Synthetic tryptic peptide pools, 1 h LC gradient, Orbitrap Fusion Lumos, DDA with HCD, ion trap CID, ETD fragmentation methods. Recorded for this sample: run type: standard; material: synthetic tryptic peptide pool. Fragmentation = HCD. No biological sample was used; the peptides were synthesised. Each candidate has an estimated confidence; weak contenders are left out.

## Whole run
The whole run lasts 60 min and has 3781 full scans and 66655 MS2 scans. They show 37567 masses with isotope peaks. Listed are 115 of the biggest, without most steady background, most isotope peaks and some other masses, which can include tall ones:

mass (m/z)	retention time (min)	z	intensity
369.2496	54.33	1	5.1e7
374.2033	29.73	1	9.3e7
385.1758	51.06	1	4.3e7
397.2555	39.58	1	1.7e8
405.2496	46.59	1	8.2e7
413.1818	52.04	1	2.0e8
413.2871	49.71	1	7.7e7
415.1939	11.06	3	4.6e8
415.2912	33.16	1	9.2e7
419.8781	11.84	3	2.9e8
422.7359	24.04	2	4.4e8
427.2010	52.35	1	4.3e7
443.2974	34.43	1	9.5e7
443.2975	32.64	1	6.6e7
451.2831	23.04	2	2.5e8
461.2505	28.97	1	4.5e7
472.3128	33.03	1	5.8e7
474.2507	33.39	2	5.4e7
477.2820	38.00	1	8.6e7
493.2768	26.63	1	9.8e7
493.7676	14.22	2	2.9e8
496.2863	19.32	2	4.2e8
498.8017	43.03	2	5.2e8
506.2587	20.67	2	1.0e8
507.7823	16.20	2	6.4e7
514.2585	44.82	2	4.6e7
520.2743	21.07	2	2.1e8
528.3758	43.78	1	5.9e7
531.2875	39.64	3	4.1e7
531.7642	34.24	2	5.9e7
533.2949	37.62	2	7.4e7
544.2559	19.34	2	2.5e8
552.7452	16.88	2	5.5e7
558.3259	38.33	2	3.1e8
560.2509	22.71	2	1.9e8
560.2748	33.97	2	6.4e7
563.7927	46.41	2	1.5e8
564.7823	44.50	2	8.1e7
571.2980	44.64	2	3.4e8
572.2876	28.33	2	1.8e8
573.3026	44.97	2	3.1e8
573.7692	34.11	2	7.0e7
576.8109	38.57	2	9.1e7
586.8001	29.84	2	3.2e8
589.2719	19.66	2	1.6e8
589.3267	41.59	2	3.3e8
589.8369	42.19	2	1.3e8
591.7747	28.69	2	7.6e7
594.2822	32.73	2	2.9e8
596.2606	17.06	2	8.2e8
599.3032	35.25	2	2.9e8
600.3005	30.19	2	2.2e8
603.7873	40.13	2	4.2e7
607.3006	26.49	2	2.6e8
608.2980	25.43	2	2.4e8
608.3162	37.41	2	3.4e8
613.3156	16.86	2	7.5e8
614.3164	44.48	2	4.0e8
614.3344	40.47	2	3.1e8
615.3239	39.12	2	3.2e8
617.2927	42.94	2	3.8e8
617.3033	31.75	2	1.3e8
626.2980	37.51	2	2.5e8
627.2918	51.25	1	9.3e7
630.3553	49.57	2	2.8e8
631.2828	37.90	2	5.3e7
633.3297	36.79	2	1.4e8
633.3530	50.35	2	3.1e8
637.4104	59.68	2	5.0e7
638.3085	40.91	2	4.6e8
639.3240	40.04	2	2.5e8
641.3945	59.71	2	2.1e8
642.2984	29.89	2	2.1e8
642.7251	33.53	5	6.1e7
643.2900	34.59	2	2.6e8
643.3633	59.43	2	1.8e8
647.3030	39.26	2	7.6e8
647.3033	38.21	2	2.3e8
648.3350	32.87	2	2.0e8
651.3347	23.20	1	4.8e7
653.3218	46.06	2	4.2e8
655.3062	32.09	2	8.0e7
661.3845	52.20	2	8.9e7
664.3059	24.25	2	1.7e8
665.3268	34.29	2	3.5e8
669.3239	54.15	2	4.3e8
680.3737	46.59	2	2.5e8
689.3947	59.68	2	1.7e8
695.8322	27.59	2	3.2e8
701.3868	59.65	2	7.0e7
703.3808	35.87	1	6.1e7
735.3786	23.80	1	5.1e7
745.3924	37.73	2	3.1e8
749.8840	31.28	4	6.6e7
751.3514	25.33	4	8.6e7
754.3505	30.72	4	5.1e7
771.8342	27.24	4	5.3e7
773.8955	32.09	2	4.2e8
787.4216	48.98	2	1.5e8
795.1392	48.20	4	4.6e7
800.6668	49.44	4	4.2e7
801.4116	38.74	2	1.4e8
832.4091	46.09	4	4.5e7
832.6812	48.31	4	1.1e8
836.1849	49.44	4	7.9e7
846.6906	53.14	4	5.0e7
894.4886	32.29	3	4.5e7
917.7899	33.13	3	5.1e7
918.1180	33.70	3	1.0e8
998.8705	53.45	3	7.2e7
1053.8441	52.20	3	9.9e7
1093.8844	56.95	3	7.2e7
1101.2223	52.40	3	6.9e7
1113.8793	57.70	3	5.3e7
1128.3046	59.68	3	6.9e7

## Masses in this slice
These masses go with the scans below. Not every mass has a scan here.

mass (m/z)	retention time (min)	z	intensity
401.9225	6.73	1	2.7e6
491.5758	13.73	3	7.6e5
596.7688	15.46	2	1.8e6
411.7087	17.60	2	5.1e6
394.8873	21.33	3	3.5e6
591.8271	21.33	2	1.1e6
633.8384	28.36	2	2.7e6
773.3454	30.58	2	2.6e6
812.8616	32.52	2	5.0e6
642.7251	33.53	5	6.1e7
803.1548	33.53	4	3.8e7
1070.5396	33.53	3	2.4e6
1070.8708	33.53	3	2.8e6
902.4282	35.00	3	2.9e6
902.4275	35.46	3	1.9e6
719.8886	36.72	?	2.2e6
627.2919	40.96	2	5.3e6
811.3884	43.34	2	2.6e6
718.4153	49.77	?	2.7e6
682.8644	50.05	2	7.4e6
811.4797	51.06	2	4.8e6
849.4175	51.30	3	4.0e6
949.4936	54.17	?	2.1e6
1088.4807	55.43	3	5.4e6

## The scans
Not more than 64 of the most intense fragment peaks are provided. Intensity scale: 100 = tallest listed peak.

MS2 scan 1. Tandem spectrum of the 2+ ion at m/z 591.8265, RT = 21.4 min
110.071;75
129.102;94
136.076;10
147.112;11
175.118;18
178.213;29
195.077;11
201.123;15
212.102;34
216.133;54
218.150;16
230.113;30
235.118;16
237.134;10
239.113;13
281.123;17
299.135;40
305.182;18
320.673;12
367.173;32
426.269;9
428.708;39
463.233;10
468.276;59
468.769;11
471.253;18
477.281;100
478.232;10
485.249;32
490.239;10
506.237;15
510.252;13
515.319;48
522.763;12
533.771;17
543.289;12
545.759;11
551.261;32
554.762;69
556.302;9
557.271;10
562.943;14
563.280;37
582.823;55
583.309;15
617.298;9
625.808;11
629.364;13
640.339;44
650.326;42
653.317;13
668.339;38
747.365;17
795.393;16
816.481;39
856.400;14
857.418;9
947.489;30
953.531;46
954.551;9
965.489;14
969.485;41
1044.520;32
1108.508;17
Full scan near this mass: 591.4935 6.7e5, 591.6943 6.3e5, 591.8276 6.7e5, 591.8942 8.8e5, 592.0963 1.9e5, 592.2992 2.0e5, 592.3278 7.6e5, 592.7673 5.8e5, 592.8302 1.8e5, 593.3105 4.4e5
Annotated peaks:
- y2, 218.150
- y3, 305.182
- y5, 515.319
- y8, 816.481
- y9, 953.531
- y9++, 477.281
- b2, 230.113
- b3, 367.173
- b6, 668.339
- y2-NH3, 201.123
- y9-H2O++, 468.276
- b2-H2O, 212.102
- b6-H2O, 650.326
- b9-H2O, 947.489
- a6, 640.339
- precursor-H2O++, 582.823
- precursor-NH3++, 583.309
- SK internal, 216.133
- HT internal, 239.113
- PLSK internal, 426.269
- imm(H), 110.071
- y9 isotope, 954.551
Top hit: TQHTSLPLSKA
Probability correct: 0.99

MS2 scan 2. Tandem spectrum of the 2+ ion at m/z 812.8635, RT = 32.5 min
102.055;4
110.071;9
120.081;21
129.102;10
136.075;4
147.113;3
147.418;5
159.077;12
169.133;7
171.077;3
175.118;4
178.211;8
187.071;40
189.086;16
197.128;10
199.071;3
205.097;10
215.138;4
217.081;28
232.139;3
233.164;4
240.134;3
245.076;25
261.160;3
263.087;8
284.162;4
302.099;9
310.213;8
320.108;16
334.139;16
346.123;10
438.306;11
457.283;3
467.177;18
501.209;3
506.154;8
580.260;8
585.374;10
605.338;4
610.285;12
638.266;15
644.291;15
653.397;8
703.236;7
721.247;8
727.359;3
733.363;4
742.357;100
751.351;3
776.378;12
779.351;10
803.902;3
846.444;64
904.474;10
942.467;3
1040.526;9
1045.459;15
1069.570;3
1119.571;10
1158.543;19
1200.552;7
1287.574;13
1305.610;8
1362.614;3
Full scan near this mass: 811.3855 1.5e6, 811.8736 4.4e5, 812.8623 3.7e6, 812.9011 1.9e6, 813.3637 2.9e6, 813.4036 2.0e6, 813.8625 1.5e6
Annotated peaks:
- y2, 263.087
- y3, 320.108
- y4, 467.177
- y5, 580.260
- y7, 776.378
- y8, 904.474
- y10, 1119.571
- b2, 217.081
- b3, 346.123
- b4, 506.154
- b6, 721.247
- b9, 1045.459
- b10, 1158.543
- b11, 1305.610
- y2-H2O, 245.076
- y3-H2O, 302.099
- b2-H2O, 199.071
- b6-H2O, 703.236
- a2, 189.086
- PVL internal, 310.213
- FGE internal, 334.139
- KPVL internal, 438.306
- PVLF internal, 457.283
- imm(E), 102.055
- imm(F), 120.081
Top hit: SEEC(cam)SQKPVLFGED
Probability correct: 0.99

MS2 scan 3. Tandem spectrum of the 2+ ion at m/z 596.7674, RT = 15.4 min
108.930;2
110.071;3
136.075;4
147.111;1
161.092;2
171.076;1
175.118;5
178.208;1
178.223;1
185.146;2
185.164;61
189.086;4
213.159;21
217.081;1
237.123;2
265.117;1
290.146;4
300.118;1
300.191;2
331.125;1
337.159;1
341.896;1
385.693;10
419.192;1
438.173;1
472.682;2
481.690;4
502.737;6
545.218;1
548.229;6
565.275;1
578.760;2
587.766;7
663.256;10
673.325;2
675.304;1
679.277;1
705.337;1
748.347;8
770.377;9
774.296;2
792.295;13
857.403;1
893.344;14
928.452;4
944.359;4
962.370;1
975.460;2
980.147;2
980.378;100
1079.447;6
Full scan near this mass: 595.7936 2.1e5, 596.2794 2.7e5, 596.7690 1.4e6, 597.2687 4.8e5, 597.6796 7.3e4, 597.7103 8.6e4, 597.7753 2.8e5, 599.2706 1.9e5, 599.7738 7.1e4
Annotated peaks:
- y1, 175.118
- y2, 290.146
- y3, 419.192
- y4, 548.229
- y5, 663.256
- y6, 792.295
- y7, 893.344
- y8, 980.378
- y9, 1079.447
- b2, 213.159
- b3, 300.191
- y6-H2O, 774.296
- y7-H2O++, 438.173
- y8-H2O, 962.370
- y8-H2O++, 481.690
- a2, 185.164
- precursor-H2O++, 587.766
- ST-CO internal, 161.092
- ST-H2O internal, 171.076
- ST internal, 189.086
Top hit: LVSTEDEEDR
Probability correct: 0.99

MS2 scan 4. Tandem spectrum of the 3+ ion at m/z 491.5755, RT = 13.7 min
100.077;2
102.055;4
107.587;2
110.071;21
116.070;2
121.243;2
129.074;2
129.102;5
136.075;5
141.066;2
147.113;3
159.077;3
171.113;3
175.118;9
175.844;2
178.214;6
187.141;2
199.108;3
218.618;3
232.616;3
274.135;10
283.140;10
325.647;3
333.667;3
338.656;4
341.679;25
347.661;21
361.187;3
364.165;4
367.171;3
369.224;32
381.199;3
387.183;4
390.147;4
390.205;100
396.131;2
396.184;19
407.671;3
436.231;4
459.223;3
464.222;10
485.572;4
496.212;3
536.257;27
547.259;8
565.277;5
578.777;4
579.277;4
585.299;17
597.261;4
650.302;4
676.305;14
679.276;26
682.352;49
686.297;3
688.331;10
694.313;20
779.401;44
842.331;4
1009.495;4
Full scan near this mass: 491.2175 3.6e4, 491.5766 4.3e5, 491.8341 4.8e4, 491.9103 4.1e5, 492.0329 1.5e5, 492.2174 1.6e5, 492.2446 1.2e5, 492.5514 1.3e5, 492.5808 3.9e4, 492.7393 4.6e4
Annotated peaks:
- y1, 175.118
- y3, 369.224
- y5, 585.299
- y6, 682.352
- y6++, 341.679
- y7, 779.401
- y7++, 390.205
- y9, 1009.495
- y13++, 688.331
- y13+++, 459.223
- b2, 199.108
- b5, 464.222
- b5++, 232.616
- b6, 565.277
- b6++, 283.140
- b7, 694.313
- b7++, 347.661
- b8++, 396.184
- y7-H2O++, 381.199
- b6-H2O, 547.259
- b6-H2O++, 274.135
- b7-H2O, 676.305
- b7-H2O++, 338.656
- b8-H2O++, 387.183
- a2, 171.113
- a5, 436.231
- precursor-H2O+++, 485.572
- TAGH internal, 367.171
- imm(E), 102.055
- imm(H), 110.071
Top hit: PTAGHTEPPSEPPR
Probability correct: 0.99

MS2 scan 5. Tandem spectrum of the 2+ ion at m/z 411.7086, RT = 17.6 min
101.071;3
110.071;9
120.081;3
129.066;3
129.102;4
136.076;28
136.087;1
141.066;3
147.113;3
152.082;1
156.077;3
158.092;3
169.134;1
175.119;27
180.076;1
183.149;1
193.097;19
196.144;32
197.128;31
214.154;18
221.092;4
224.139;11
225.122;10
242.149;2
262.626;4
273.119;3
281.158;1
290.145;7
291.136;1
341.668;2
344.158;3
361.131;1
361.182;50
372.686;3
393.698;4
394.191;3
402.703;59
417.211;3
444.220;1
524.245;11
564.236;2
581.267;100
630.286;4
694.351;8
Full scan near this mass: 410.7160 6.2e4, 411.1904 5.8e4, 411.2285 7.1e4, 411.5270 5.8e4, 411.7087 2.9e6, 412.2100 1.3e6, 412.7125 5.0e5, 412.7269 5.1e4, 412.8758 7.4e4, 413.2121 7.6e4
Annotated peaks:
- y1, 175.119
- y2, 290.145
- y3, 361.182
- y4, 524.245
- y4++, 262.626
- y5, 581.267
- y5++, 291.136
- y6, 694.351
- b2, 242.149
- y1-NH3, 158.092
- y2-NH3, 273.119
- y3-NH3, 344.158
- y5-NH3, 564.236
- b2-H2O, 224.139
- b2-NH3, 225.122
- b3-H2O, 281.158
- b4-H2O, 444.220
- b6-H2O, 630.286
- a1, 101.071
- a2, 214.154
- precursor-H2O++, 402.703
- GY-CO internal, 193.097
- GY internal, 221.092
- imm(Y), 136.076
Top hit: QLGYADR
Probability correct: 0.99

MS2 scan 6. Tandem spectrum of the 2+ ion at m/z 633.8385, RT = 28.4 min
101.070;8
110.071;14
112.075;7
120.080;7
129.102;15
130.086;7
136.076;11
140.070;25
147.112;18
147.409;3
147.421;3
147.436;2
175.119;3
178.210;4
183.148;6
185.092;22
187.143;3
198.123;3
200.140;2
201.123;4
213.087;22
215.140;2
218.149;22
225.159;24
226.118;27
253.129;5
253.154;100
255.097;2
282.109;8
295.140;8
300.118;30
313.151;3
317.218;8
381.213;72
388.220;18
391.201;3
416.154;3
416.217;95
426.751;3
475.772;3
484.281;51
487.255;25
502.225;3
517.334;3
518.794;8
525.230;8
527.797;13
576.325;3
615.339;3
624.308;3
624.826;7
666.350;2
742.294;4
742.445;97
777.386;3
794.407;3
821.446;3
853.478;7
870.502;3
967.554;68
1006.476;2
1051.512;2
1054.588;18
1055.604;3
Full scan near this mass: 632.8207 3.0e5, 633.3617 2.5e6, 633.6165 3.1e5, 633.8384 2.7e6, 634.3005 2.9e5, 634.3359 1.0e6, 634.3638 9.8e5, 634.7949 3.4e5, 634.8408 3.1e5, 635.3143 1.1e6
Annotated peaks:
- y1, 147.112
- y3, 317.218
- y5, 517.334
- y7, 742.445
- y8, 870.502
- y9, 967.554
- y9++, 484.281
- y10, 1054.588
- y10++, 527.797
- y11++, 576.325
- b2, 213.087
- b3, 300.118
- b5, 525.230
- y1-H2O, 129.102
- y1-NH3, 130.086
- y8-NH3, 853.478
- y8-H2O++, 426.751
- y9-NH3++, 475.772
- y10-H2O++, 518.794
- b3-H2O, 282.109
- a2, 185.092
- precursor-H2O++, 624.826
- PQ-CO internal, 198.123
- SL internal, 201.123
- PQ internal, 226.118
- SPQ-H2O internal, 295.140
- SPQ internal, 313.151
- imm(Q), 101.070
- y10 isotope, 1055.604
Top hit: DPSPQPQSLGLK
Probability correct: 0.99

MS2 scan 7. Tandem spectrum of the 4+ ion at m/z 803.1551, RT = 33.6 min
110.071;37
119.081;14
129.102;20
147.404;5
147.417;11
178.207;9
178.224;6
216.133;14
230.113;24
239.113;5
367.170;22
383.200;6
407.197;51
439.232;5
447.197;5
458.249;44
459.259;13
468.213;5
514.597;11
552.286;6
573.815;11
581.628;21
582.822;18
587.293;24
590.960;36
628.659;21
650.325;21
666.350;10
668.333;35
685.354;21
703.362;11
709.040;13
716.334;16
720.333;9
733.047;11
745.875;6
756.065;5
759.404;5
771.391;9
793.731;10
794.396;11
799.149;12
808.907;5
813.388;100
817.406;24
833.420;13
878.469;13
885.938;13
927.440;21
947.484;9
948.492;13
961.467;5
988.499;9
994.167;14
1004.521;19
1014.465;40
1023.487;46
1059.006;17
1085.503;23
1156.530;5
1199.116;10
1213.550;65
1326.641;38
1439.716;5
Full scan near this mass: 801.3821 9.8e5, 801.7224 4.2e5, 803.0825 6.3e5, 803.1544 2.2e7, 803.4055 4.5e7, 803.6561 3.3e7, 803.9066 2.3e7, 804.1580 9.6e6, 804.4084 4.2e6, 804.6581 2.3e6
Relative to scan 1, this peptide measures about 2026.95 Da heavier. Shared peaks include that scan's b2, b3 and b6.
Annotated peaks:
- y3, 458.249
- y4, 587.293
- y5, 716.334
- y6, 813.388
- y6++, 407.197
- y7, 927.440
- y8, 1014.465
- y9, 1085.503
- y10, 1156.530
- y11, 1213.550
- y12, 1326.641
- y13, 1439.716
- y18++, 1023.487
- y19++, 1059.006
- y26+++, 948.492
- y27+++, 994.167
- y27++++, 745.875
- b2, 230.113
- b3, 367.170
- b4, 468.213
- b6, 668.333
- b7++, 383.200
- b8, 878.469
- b11++, 582.822
- b15++, 817.406
- b16++, 885.938
- b16+++, 590.960
- b17+++, 628.659
- b18+++, 666.350
- b19+++, 685.354
- b20+++, 709.040
- b23++, 1199.116
- b9-H2O, 947.484
- b11-H2O++, 573.815
- b15-NH3++, 808.907
- SK internal, 216.133
- HT internal, 239.113
- HTSL internal, 439.232
- PENEHL internal, 720.333
- imm(H), 110.071
- y3 isotope, 459.259
Top hit: TQHTSLPLSKAPENEHLLGAASNPEEPWR
Probability correct: 0.99

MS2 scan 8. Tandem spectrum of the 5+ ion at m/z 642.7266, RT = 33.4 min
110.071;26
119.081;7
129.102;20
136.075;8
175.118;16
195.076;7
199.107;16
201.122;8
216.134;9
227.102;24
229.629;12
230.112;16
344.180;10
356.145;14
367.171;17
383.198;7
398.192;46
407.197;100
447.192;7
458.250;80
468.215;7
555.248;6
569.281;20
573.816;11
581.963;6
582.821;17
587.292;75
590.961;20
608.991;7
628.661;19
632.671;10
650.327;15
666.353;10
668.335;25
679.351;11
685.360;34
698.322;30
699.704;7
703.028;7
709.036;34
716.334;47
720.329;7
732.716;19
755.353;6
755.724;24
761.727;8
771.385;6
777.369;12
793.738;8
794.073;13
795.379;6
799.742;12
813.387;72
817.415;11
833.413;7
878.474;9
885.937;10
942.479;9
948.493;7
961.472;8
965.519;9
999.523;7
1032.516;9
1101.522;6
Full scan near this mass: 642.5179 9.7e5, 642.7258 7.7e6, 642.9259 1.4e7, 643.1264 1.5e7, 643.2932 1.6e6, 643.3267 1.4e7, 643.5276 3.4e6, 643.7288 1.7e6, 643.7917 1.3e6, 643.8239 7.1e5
Same neutral mass as scan 7, at another charge and at about the same time. The peaks in common include that scan's b18+++, b19+++, b20+++, y3, y4, y5, y6 and y6++.
Annotated peaks:
- y1, 175.118
- y3, 458.250
- y3++, 229.629
- y4, 587.292
- y5, 716.334
- y6, 813.387
- y6++, 407.197
- y15+++, 569.281
- b2, 230.112
- b3, 367.171
- b4, 468.215
- b5, 555.248
- b6, 668.335
- b7++, 383.198
- b8, 878.474
- b11++, 582.821
- b15++, 817.415
- b16++, 885.937
- b16+++, 590.961
- b17++, 942.479
- b17+++, 628.661
- b18+++, 666.353
- b19+++, 685.360
- b20+++, 709.036
- b21+++, 732.716
- b22+++, 761.727
- b23+++, 799.742
- y5-H2O, 698.322
- y6-H2O, 795.379
- y6-H2O++, 398.192
- b11-H2O++, 573.816
- PE-CO internal, 199.107
- SL internal, 201.122
- SK internal, 216.134
- PE internal, 227.102
- PEE internal, 356.145
- PENEHL internal, 720.329
- imm(H), 110.071
Top hit: TQHTSLPLSKAPENEHLLGAASNPEEPWR
Probability correct: 0.99

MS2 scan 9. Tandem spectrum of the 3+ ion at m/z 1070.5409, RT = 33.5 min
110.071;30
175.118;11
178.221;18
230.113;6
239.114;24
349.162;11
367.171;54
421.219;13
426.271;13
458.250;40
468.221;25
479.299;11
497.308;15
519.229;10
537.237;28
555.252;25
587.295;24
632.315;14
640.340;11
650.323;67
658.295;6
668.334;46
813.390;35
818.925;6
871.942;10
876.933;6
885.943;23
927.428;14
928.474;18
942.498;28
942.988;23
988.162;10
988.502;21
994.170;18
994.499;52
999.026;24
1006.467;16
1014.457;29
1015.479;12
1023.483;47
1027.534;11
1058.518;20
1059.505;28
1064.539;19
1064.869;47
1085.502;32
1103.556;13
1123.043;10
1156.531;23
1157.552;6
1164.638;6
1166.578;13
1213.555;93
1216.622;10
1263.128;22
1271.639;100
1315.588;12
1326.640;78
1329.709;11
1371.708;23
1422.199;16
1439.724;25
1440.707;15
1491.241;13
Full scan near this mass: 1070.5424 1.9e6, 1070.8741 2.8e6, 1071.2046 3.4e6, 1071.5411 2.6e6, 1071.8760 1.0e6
Same neutral mass as scan 8, in a different charge state and at about the same time. The peaks in common include that scan's b5, b6, b16++, b17++, y1, y3, y4 and y6.
Annotated peaks:
- y1, 175.118
- y3, 458.250
- y4, 587.295
- y6, 813.390
- y7, 927.428
- y8, 1014.457
- y9, 1085.502
- y10, 1156.531
- y11, 1213.555
- y12, 1326.640
- y13, 1439.724
- y18++, 1023.483
- y20++, 1123.043
- y21++, 1166.578
- y23++, 1271.639
- y25++, 1371.708
- y26++, 1422.199
- y27+++, 994.170
- b2, 230.113
- b3, 367.171
- b4, 468.221
- b5, 555.252
- b6, 668.334
- b11, 1164.638
- b16++, 885.943
- b17++, 942.498
- b18++, 999.026
- b19++, 1027.534
- y21-H2O++, 1157.552
- y23-NH3++, 1263.128
- b3-H2O, 349.162
- b5-H2O, 537.237
- b6-H2O, 650.323
- b16-H2O++, 876.933
- a6, 640.340
- precursor-H2O+++, 1064.539
- precursor-NH3+++, 1064.869
- HT internal, 239.114
- PLSK internal, 426.271
- PLSKA internal, 497.308
- imm(H), 110.071
- b17++ isotope, 942.988
- y27+++ isotope, 994.499
- y13 isotope, 1440.707
Top hit: TQHTSLPLSKAPENEHLLGAASNPEEPWR
Probability correct: 0.99

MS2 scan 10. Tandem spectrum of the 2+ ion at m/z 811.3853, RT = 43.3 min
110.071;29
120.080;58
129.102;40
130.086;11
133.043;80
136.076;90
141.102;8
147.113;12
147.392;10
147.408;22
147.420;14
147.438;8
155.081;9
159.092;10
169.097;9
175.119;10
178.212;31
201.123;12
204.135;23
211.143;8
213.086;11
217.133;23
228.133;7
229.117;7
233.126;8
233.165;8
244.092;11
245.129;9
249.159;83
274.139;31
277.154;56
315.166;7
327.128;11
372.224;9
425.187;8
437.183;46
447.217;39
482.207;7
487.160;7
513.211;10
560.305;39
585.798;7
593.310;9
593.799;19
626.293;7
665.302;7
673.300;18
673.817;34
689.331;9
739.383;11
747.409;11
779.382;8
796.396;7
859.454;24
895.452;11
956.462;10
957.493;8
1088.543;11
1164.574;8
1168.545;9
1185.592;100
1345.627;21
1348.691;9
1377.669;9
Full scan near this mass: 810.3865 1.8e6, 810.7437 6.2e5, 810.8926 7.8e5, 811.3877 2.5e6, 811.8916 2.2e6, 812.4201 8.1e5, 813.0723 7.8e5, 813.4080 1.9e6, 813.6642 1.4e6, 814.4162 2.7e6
Annotated peaks:
- y1, 147.113
- y2, 204.135
- y4, 447.217
- y5, 560.305
- y7, 859.454
- y9, 1088.543
- y10, 1185.592
- y10++, 593.310
- y11, 1345.627
- y11++, 673.300
- b2, 277.154
- b3, 437.183
- y1-H2O, 129.102
- y1-NH3, 130.086
- y3-H2O, 315.166
- y8-H2O, 956.462
- y8-NH3, 957.493
- y10-NH3, 1168.545
- a2, 249.159
- LN internal, 228.133
- NE internal, 244.092
- PND internal, 327.128
- C(cam)PND internal, 487.160
- PNDW internal, 513.211
- PNDWL internal, 626.293
- PNDWLL internal, 739.383
- imm(C(cam)), 133.043
- imm(Y), 136.076
- imm(W), 159.092
Top hit: YLC(cam)PNDWLLNEGK
Probability correct: 0.99

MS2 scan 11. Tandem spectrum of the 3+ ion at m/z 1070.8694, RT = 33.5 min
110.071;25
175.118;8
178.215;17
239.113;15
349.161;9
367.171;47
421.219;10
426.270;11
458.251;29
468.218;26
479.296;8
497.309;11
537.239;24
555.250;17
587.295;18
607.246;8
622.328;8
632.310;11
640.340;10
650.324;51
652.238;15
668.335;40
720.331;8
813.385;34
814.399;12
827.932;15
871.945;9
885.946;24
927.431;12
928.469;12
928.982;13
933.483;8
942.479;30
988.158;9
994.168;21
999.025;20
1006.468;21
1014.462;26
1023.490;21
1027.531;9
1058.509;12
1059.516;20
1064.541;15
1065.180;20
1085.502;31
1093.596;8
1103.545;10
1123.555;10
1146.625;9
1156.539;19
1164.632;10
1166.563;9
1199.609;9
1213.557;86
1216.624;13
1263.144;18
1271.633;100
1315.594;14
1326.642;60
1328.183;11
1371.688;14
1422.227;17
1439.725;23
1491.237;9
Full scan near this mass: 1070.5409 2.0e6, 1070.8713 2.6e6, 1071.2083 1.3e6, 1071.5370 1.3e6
Annotated peaks:
- y1, 175.118
- y3, 458.251
- y4, 587.295
- y6, 813.385
- y7, 927.431
- y8, 1014.462
- y9, 1085.502
- y10, 1156.539
- y11, 1213.557
- y12, 1326.642
- y13, 1439.725
- y18++, 1023.490
- y21++, 1166.563
- y23++, 1271.633
- y24++, 1328.183
- y25++, 1371.688
- y26++, 1422.227
- y27+++, 994.168
- b3, 367.171
- b4, 468.218
- b5, 555.250
- b6, 668.335
- b10, 1093.596
- b11, 1164.632
- b16++, 885.946
- b17++, 942.479
- b18++, 999.025
- b19++, 1027.531
- b3-H2O, 349.161
- b5-H2O, 537.239
- b6-H2O, 650.324
- b11-H2O, 1146.625
- b17-H2O++, 933.483
- a6, 640.340
- precursor-H2O+++, 1064.541
- HT internal, 239.113
- PLSK internal, 426.270
- PLSKA internal, 497.309
- PENEH internal, 607.246
- PENEHL internal, 720.331
- imm(H), 110.071
- y6 isotope, 814.399
Top hit: TQHTSLPLSKAPENEHLLGAASNPEEPWR as its M+1 isotope
Probability correct: 0.90

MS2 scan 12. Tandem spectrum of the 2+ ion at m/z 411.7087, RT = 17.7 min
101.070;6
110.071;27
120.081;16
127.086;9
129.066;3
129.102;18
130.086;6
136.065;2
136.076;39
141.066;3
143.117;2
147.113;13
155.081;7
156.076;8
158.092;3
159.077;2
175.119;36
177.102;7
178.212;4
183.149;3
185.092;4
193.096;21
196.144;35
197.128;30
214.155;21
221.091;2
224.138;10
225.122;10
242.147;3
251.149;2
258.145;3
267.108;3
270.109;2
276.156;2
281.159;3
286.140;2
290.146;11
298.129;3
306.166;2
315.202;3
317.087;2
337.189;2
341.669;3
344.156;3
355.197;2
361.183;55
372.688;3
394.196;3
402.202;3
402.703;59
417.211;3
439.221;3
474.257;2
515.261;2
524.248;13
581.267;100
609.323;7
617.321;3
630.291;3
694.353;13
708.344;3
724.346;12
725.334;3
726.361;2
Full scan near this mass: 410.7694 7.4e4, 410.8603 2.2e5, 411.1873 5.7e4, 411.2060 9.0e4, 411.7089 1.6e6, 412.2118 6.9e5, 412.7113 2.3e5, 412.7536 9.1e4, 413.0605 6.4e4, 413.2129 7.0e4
The same precursor as scan 5 and at about the same time. Shared peaks include scan 5's b2, y1, y2, y3, y4, y5 and y6.
Annotated peaks:
- y1, 175.119
- y2, 290.146
- y3, 361.183
- y4, 524.248
- y5, 581.267
- y6, 694.353
- b2, 242.147
- y1-NH3, 158.092
- y3-NH3, 344.156
- b2-H2O, 224.138
- b2-NH3, 225.122
- b3-H2O, 281.159
- b5-H2O, 515.261
- b6-H2O, 630.291
- a1, 101.070
- a2, 214.155
- precursor-H2O++, 402.703
- GY-CO internal, 193.096
- GY internal, 221.091
- imm(Y), 136.076
Top hit: QLGYADR
Probability correct: 0.99

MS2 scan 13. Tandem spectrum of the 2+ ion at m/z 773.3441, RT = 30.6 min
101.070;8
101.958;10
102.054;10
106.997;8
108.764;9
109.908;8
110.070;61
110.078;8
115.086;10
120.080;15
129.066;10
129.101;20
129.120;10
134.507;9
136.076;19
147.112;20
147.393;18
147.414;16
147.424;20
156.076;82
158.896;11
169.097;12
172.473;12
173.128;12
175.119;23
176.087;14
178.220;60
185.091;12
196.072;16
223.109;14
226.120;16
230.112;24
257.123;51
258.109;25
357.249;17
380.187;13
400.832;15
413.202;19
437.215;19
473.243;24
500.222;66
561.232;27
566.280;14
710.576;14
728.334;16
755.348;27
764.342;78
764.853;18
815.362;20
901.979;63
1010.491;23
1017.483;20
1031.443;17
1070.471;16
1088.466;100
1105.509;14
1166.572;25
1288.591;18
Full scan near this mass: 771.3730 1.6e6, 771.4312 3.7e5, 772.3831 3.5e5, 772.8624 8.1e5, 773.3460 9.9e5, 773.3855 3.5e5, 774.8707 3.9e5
Annotated peaks:
- y1, 156.076
- y2, 257.123
- y4, 500.222
- y6, 728.334
- y7, 815.362
- y9, 1031.443
- y10, 1088.466
- y12, 1288.591
- b2, 258.109
- y10-H2O, 1070.471
- a1, 101.070
- a2, 230.112
- precursor-H2O++, 764.342
- imm(E), 102.054
- imm(H), 110.070
- precursor-H2O++ isotope, 764.853
Top hit: QESLGSESEVGWTH
Probability correct: 0.99

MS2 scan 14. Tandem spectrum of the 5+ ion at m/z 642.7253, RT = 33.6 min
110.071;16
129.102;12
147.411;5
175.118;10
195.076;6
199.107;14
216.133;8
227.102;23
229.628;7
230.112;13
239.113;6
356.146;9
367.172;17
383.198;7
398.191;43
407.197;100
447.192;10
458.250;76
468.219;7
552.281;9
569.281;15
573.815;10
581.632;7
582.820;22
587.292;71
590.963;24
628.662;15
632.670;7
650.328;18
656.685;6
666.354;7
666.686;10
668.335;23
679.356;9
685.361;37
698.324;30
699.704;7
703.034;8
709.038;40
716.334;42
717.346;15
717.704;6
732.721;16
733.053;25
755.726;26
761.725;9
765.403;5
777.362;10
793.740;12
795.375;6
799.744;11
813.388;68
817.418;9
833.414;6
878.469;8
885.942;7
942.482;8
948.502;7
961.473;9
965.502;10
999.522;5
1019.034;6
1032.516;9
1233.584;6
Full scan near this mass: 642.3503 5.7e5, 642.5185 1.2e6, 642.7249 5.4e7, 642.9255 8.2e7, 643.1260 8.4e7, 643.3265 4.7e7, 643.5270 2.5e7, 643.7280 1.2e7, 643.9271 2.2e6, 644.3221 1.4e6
Same neutral mass as scan 7, at another charge and at about the same time. Shared peaks include scan 7's b18+++, b19+++, b20+++, y3, y4, y5, y6 and y6++.
Annotated peaks:
- y1, 175.118
- y3, 458.250
- y3++, 229.628
- y4, 587.292
- y5, 716.334
- y6, 813.388
- y6++, 407.197
- y15+++, 569.281
- b2, 230.112
- b3, 367.172
- b4, 468.219
- b6, 668.335
- b7++, 383.198
- b8, 878.469
- b9, 965.502
- b11++, 582.820
- b15++, 817.418
- b16++, 885.942
- b16+++, 590.963
- b17++, 942.482
- b17+++, 628.662
- b18+++, 666.354
- b19+++, 685.361
- b20+++, 709.038
- b21+++, 732.721
- b22+++, 761.725
- b23+++, 799.744
- y5-H2O, 698.324
- y6-H2O, 795.375
- y6-H2O++, 398.191
- b11-H2O++, 573.815
- b19-NH3++, 1019.034
- PE-CO internal, 199.107
- SK internal, 216.133
- PE internal, 227.102
- HT internal, 239.113
- PEE internal, 356.146
- imm(H), 110.071
- b18+++ isotope, 666.686
- y5 isotope, 717.346
- b21+++ isotope, 733.053
Top hit: TQHTSLPLSKAPENEHLLGAASNPEEPWR
Probability correct: 0.99

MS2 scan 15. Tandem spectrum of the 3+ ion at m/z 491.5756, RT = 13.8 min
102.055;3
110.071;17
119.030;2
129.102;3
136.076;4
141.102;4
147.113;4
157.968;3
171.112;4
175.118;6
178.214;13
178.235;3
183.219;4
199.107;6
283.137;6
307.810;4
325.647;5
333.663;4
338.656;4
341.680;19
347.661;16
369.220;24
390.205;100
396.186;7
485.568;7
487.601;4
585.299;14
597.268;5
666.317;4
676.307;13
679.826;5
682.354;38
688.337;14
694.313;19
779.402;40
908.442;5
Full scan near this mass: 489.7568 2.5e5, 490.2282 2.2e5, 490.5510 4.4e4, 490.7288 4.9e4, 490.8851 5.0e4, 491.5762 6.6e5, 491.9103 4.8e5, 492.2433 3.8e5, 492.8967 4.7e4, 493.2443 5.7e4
Same precursor as scan 4 and at about the same time. The peaks in common include that scan's y1, y3, y5, y6, y6++, y7, y7++ and y13++.
Annotated peaks:
- y1, 175.118
- y3, 369.220
- y5, 585.299
- y6, 682.354
- y6++, 341.680
- y7, 779.402
- y7++, 390.205
- y8, 908.442
- y13++, 688.337
- b2, 199.107
- b6++, 283.137
- b7, 694.313
- b7++, 347.661
- b8++, 396.186
- y13-NH3++, 679.826
- b7-H2O, 676.307
- b7-H2O++, 338.656
- a2, 171.112
- a7, 666.317
- precursor-H2O+++, 485.568
- imm(E), 102.055
- imm(H), 110.071
Top hit: PTAGHTEPPSEPPR
Probability correct: 0.99

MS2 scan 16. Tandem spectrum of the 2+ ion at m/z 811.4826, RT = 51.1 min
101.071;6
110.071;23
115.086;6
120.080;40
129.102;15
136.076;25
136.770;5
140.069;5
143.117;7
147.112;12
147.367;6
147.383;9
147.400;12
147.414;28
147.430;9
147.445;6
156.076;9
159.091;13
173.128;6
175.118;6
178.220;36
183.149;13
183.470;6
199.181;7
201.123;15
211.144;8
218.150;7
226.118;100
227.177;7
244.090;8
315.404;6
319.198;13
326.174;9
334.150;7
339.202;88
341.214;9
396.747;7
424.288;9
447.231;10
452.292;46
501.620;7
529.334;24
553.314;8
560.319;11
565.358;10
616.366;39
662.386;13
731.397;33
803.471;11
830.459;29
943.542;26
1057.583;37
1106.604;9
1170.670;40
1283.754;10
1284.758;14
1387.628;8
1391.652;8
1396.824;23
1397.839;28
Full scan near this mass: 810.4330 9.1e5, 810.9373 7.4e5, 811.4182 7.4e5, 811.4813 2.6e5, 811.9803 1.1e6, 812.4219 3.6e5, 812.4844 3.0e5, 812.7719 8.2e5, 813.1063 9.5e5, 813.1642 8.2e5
Annotated peaks:
- y1, 147.112
- y2, 218.150
- y3, 319.198
- y5, 529.334
- y6, 616.366
- y7, 731.397
- y8, 830.459
- y9, 943.542
- y10, 1057.583
- y11, 1170.670
- y12, 1283.754
- y13, 1396.824
- b2, 226.118
- b3, 339.202
- b4, 452.292
- y1-H2O, 129.102
- y2-NH3, 201.123
- b6-NH3, 662.386
- a4, 424.288
- PI-CO internal, 183.149
- LL-CO internal, 199.181
- PI internal, 211.144
- LL internal, 227.177
- LLN internal, 341.214
- imm(Q), 101.071
- y12 isotope, 1284.758
- y13 isotope, 1397.839
Top hit: PQLLLNLVDSPITAK
Probability correct: 0.99

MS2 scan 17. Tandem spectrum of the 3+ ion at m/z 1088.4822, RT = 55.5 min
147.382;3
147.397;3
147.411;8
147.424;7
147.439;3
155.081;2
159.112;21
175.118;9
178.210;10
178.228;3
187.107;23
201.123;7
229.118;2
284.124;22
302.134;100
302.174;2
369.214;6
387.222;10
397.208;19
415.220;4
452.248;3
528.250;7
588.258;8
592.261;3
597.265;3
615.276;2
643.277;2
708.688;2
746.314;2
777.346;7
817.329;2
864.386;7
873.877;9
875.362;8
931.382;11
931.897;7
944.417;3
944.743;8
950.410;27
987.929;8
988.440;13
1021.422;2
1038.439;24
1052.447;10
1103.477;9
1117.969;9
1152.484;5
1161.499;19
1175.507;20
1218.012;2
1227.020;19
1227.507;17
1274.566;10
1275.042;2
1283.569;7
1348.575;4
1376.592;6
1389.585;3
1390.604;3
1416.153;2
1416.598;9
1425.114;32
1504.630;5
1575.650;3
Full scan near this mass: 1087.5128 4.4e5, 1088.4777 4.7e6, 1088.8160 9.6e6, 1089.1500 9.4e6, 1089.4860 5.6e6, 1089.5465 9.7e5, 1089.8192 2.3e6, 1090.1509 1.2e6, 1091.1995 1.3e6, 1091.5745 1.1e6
Annotated peaks:
- y1, 175.118
- y5, 592.261
- y7, 777.346
- y8, 864.386
- y10, 1038.439
- y11, 1175.507
- y11++, 588.258
- y12, 1274.566
- y13, 1389.585
- y14, 1504.630
- y15++, 817.329
- y16++, 873.877
- y17++, 931.382
- y18++, 987.929
- y19++, 1052.447
- y20++, 1117.969
- y21++, 1161.499
- y22++, 1227.020
- y23++, 1283.569
- y25++, 1376.592
- y26++, 1425.114
- b2, 187.107
- b3, 302.134
- b4, 415.220
- y10-NH3, 1021.422
- y21-H2O++, 1152.484
- y22-H2O++, 1218.012
- y23-NH3++, 1275.042
- y26-NH3++, 1416.598
- b3-H2O, 284.124
- b4-H2O, 397.208
- a2, 159.112
- a4, 387.222
- PG internal, 155.081
- DL-CO internal, 201.123
- DL internal, 229.118
- PGELM internal, 528.250
- PGELMS internal, 615.276
- y17++ isotope, 931.897
- y18++ isotope, 988.440
- y22++ isotope, 1227.507
- y13 isotope, 1390.604
Top hit: SVDLPGELMSMEIDLEDDVHSSSANNTSDR
Probability correct: 0.99

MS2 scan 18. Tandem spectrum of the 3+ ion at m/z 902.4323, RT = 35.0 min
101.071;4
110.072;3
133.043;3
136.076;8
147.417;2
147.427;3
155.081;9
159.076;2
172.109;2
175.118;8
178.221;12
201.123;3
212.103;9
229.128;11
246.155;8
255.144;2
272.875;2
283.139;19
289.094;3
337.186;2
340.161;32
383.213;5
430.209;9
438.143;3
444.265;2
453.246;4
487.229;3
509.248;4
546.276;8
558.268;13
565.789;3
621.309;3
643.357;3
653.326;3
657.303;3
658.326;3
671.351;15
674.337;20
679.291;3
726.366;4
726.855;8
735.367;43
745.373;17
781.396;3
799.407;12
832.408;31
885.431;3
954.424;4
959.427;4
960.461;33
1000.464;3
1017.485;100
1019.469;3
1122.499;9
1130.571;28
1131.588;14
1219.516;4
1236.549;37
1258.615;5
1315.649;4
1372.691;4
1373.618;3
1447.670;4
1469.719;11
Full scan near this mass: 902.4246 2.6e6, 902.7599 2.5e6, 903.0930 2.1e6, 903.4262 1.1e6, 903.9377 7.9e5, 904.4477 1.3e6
Annotated peaks:
- y1, 175.118
- y2, 246.155
- y3, 383.213
- y4, 546.276
- y6, 674.337
- y7, 745.373
- y8, 832.408
- y10, 960.461
- y11, 1017.485
- y11++, 509.248
- y12, 1130.571
- y12++, 565.789
- y13, 1258.615
- y14, 1315.649
- y14++, 658.326
- y15, 1372.691
- y16, 1469.719
- y16++, 735.367
- b2, 155.081
- b3, 283.139
- b4, 430.209
- b5, 487.229
- b6, 558.268
- b7, 671.351
- b9, 799.407
- b10, 959.427
- b11, 1122.499
- b12, 1236.549
- y2-NH3, 229.128
- y6-NH3, 657.303
- y9-H2O, 885.431
- y11-NH3, 1000.464
- y13-NH3++, 621.309
- y16-H2O++, 726.366
- y16-NH3++, 726.855
- b9-H2O, 781.396
- b12-NH3, 1219.516
- a3, 255.144
- a7, 643.357
- AS internal, 159.076
- NP internal, 212.103
- GAC(cam) internal, 289.094
- PGGQ internal, 340.161
- C(cam)YN internal, 438.143
- PGGQL internal, 453.246
- imm(Q), 101.071
- imm(H), 110.072
- imm(C(cam)), 133.043
- imm(Y), 136.076
- y12 isotope, 1131.588
Top hit: PGQFGALGAC(cam)YNPGGQLGGASAGAYHAR
Probability correct: 0.90

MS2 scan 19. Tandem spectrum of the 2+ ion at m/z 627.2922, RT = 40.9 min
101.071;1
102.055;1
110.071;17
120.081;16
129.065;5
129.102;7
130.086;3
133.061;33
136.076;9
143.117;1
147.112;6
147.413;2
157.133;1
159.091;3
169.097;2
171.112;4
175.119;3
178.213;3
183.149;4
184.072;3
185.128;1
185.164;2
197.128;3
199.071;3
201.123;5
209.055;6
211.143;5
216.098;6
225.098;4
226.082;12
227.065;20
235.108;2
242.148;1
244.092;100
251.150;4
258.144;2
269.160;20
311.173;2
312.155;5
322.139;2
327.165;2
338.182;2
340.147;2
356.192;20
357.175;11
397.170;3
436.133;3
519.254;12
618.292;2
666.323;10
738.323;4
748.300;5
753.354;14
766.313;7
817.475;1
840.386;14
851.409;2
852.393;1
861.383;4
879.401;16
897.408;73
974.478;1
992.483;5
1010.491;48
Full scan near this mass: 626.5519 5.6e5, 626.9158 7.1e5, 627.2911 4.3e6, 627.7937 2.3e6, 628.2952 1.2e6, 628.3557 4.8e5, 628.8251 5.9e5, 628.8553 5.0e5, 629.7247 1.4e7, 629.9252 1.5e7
Annotated peaks:
- y2, 269.160
- y3, 356.192
- y4, 519.254
- y5, 666.323
- y6, 753.354
- y7, 840.386
- y8, 897.408
- y9, 1010.491
- b2, 244.092
- b3, 357.175
- y2-H2O, 251.150
- y3-H2O, 338.182
- y8-H2O, 879.401
- y9-H2O, 992.483
- b2-H2O, 226.082
- b2-NH3, 227.065
- b3-NH3, 340.147
- b4-NH3, 397.170
- a2, 216.098
- precursor-H2O++, 618.292
- LG-CO internal, 143.117
- LG internal, 171.112
- SH internal, 225.098
- SF internal, 235.108
- QL internal, 242.148
- LGS internal, 258.144
- SSF internal, 322.139
- imm(Q), 101.071
- imm(H), 110.071
- imm(F), 120.081
- imm(Y), 136.076
Top hit: DQLGSSFYSHL
Probability correct: 0.99

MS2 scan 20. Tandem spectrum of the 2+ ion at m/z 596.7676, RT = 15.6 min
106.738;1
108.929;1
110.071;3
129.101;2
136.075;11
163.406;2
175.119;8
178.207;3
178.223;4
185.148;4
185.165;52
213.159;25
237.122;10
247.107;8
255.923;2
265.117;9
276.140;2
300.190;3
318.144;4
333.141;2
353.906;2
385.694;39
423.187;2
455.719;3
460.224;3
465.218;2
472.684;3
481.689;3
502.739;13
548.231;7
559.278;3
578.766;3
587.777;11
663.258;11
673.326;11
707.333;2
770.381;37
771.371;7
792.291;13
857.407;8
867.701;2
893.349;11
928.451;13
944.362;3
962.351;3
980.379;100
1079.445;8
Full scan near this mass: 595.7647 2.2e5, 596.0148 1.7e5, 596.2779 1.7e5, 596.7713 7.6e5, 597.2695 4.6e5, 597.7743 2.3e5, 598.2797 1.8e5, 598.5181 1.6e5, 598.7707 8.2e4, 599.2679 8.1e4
The same precursor as scan 3 and at about the same time. The peaks in common include that scan's b3, y1, y4, y5, y6, y7, y8 and y9.
Annotated peaks:
- y1, 175.119
- y4, 548.231
- y5, 663.258
- y6, 792.291
- y7, 893.349
- y8, 980.379
- y9, 1079.445
- b2, 213.159
- b3, 300.190
- y8-H2O++, 481.689
- a2, 185.165
Top hit: LVSTEDEEDR
Probability correct: 0.99

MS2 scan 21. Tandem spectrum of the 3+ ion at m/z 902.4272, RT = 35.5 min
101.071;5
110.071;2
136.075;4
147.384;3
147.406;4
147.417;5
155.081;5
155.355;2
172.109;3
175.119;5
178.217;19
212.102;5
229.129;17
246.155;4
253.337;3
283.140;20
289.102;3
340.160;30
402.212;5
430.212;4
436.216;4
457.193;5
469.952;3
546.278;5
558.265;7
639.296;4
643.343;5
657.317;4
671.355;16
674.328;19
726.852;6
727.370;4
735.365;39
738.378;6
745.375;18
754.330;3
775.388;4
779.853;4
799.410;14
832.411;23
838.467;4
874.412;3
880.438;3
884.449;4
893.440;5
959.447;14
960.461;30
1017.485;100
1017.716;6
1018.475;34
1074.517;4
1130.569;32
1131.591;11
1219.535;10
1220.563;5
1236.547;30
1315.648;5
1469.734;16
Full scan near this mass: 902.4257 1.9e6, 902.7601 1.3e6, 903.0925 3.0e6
The same precursor as scan 18. Shared peaks include scan 18's y7, y8, y10, y11, y12, y14, y16 and y16++.
Annotated peaks:
- y1, 175.119
- y2, 246.155
- y4, 546.278
- y6, 674.328
- y7, 745.375
- y8, 832.411
- y10, 960.461
- y11, 1017.485
- y12, 1130.569
- y14, 1315.648
- y16, 1469.734
- y16++, 735.365
- y22++, 1074.517
- b2, 155.081
- b3, 283.140
- b4, 430.212
- b6, 558.265
- b7, 671.355
- b9, 799.410
- b10, 959.447
- b12, 1236.547
- y2-NH3, 229.129
- y6-NH3, 657.317
- y16-NH3++, 726.852
- b12-NH3, 1219.535
- a4, 402.212
- NP internal, 212.102
- GAC(cam) internal, 289.102
- PGGQ internal, 340.160
- imm(Q), 101.071
- imm(H), 110.071
- imm(Y), 136.075
- y11 isotope, 1018.475
- y12 isotope, 1131.591
Top hit: PGQFGALGAC(cam)YNPGGQLGGASAGAYHAR
Probability correct: 0.99

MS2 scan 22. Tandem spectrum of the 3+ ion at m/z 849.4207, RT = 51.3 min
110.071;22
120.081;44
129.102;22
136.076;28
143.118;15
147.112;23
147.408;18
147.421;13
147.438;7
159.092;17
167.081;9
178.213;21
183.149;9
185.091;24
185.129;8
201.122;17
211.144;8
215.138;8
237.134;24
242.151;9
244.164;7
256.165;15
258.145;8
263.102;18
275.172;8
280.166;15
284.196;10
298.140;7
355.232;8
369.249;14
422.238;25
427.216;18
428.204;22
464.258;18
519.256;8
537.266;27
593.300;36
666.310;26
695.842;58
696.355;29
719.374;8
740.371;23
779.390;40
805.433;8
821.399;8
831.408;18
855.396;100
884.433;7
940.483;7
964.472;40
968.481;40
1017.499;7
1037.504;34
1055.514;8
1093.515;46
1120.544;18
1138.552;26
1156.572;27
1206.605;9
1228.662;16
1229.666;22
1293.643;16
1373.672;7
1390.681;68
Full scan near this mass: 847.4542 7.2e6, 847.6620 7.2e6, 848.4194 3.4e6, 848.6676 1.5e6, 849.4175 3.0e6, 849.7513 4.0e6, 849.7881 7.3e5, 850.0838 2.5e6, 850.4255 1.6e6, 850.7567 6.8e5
Annotated peaks:
- y1, 147.112
- y2, 275.172
- y3, 422.238
- y4, 537.266
- y5, 666.310
- y6, 779.390
- y8, 964.472
- y9, 1093.515
- y10, 1206.605
- y11, 1293.643
- y12, 1390.681
- y12++, 695.842
- b2, 237.134
- b5, 464.258
- b6, 593.300
- b7, 740.371
- b8, 855.396
- b8++, 428.204
- b9, 968.481
- b10, 1055.514
- b11, 1156.572
- b17++, 884.433
- y1-H2O, 129.102
- y2-NH3, 258.145
- y4-H2O, 519.256
- y12-NH3, 1373.672
- b10-H2O, 1037.504
- b11-H2O, 1138.552
- a9, 940.483
- PS-H2O internal, 167.081
- PS internal, 185.091
- AL internal, 185.129
- IS internal, 201.122
- FD internal, 263.102
- PSIE internal, 427.216
- imm(H), 110.071
- imm(F), 120.081
- y12++ isotope, 696.355
Top hit: VHGGIEFDISTPSIENALEDFQK
Probability correct: 0.99

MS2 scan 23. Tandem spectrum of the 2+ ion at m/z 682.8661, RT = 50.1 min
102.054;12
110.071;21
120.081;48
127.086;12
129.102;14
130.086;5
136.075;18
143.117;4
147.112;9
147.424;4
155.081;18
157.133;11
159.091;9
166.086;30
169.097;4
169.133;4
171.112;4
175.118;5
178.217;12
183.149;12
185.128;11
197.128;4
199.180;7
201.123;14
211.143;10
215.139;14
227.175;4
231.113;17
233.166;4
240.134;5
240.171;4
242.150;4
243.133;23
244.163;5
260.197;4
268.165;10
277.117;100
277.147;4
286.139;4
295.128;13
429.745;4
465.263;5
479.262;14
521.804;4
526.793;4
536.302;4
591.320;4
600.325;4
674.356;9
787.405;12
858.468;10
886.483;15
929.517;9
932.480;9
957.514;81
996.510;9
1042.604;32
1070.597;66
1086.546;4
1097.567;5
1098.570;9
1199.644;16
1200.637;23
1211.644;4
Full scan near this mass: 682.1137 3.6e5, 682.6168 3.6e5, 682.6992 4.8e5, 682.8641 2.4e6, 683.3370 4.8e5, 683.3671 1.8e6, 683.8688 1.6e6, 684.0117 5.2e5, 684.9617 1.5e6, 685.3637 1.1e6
Annotated peaks:
- y1, 166.086
- y2, 295.128
- y8, 996.510
- y9, 1097.567
- b2, 155.081
- b3, 268.165
- b7, 787.405
- b8, 886.483
- b9, 957.514
- b10, 1070.597
- b11, 1199.644
- b11++, 600.325
- y2-H2O, 277.117
- b10-H2O++, 526.793
- b11-H2O++, 591.320
- a2, 127.086
- a3, 240.171
- a9, 929.517
- a10, 1042.604
- precursor-NH3++, 674.356
- VA-CO internal, 143.117
- AI-CO internal, 157.133
- VA internal, 171.112
- PL-CO internal, 183.149
- AI internal, 185.128
- LT-H2O internal, 197.128
- PL internal, 211.143
- LT internal, 215.139
- IE internal, 243.133
- DVA internal, 286.139
- imm(E), 102.054
- imm(F), 120.081
- b11 isotope, 1200.637
Top hit: GPLTFRDVAIEF
Probability correct: 0.99

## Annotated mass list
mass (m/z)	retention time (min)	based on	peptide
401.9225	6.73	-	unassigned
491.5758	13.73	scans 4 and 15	PTAGHTEPPSEPPR
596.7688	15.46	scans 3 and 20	LVSTEDEEDR
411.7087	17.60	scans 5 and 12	QLGYADR
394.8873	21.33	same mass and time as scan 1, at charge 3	TQHTSLPLSKA
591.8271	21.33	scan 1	TQHTSLPLSKA
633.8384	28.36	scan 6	DPSPQPQSLGLK
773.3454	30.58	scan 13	QESLGSESEVGWTH
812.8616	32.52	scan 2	SEEC(cam)SQKPVLFGED
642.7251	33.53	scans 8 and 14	TQHTSLPLSKAPENEHLLGAASNPEEPWR
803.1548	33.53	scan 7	TQHTSLPLSKAPENEHLLGAASNPEEPWR
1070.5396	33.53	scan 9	TQHTSLPLSKAPENEHLLGAASNPEEPWR
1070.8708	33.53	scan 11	TQHTSLPLSKAPENEHLLGAASNPEEPWR as its M+1 isotope
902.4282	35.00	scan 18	PGQFGALGAC(cam)YNPGGQLGGASAGAYHAR
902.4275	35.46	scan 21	PGQFGALGAC(cam)YNPGGQLGGASAGAYHAR
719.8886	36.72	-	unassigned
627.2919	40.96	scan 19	DQLGSSFYSHL
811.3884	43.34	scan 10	YLC(cam)PNDWLLNEGK
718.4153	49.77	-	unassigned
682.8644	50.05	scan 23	GPLTFRDVAIEF
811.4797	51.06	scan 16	PQLLLNLVDSPITAK
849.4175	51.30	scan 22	VHGGIEFDISTPSIENALEDFQK
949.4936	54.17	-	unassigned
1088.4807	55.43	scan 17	SVDLPGELMSMEIDLEDDVHSSSANNTSDR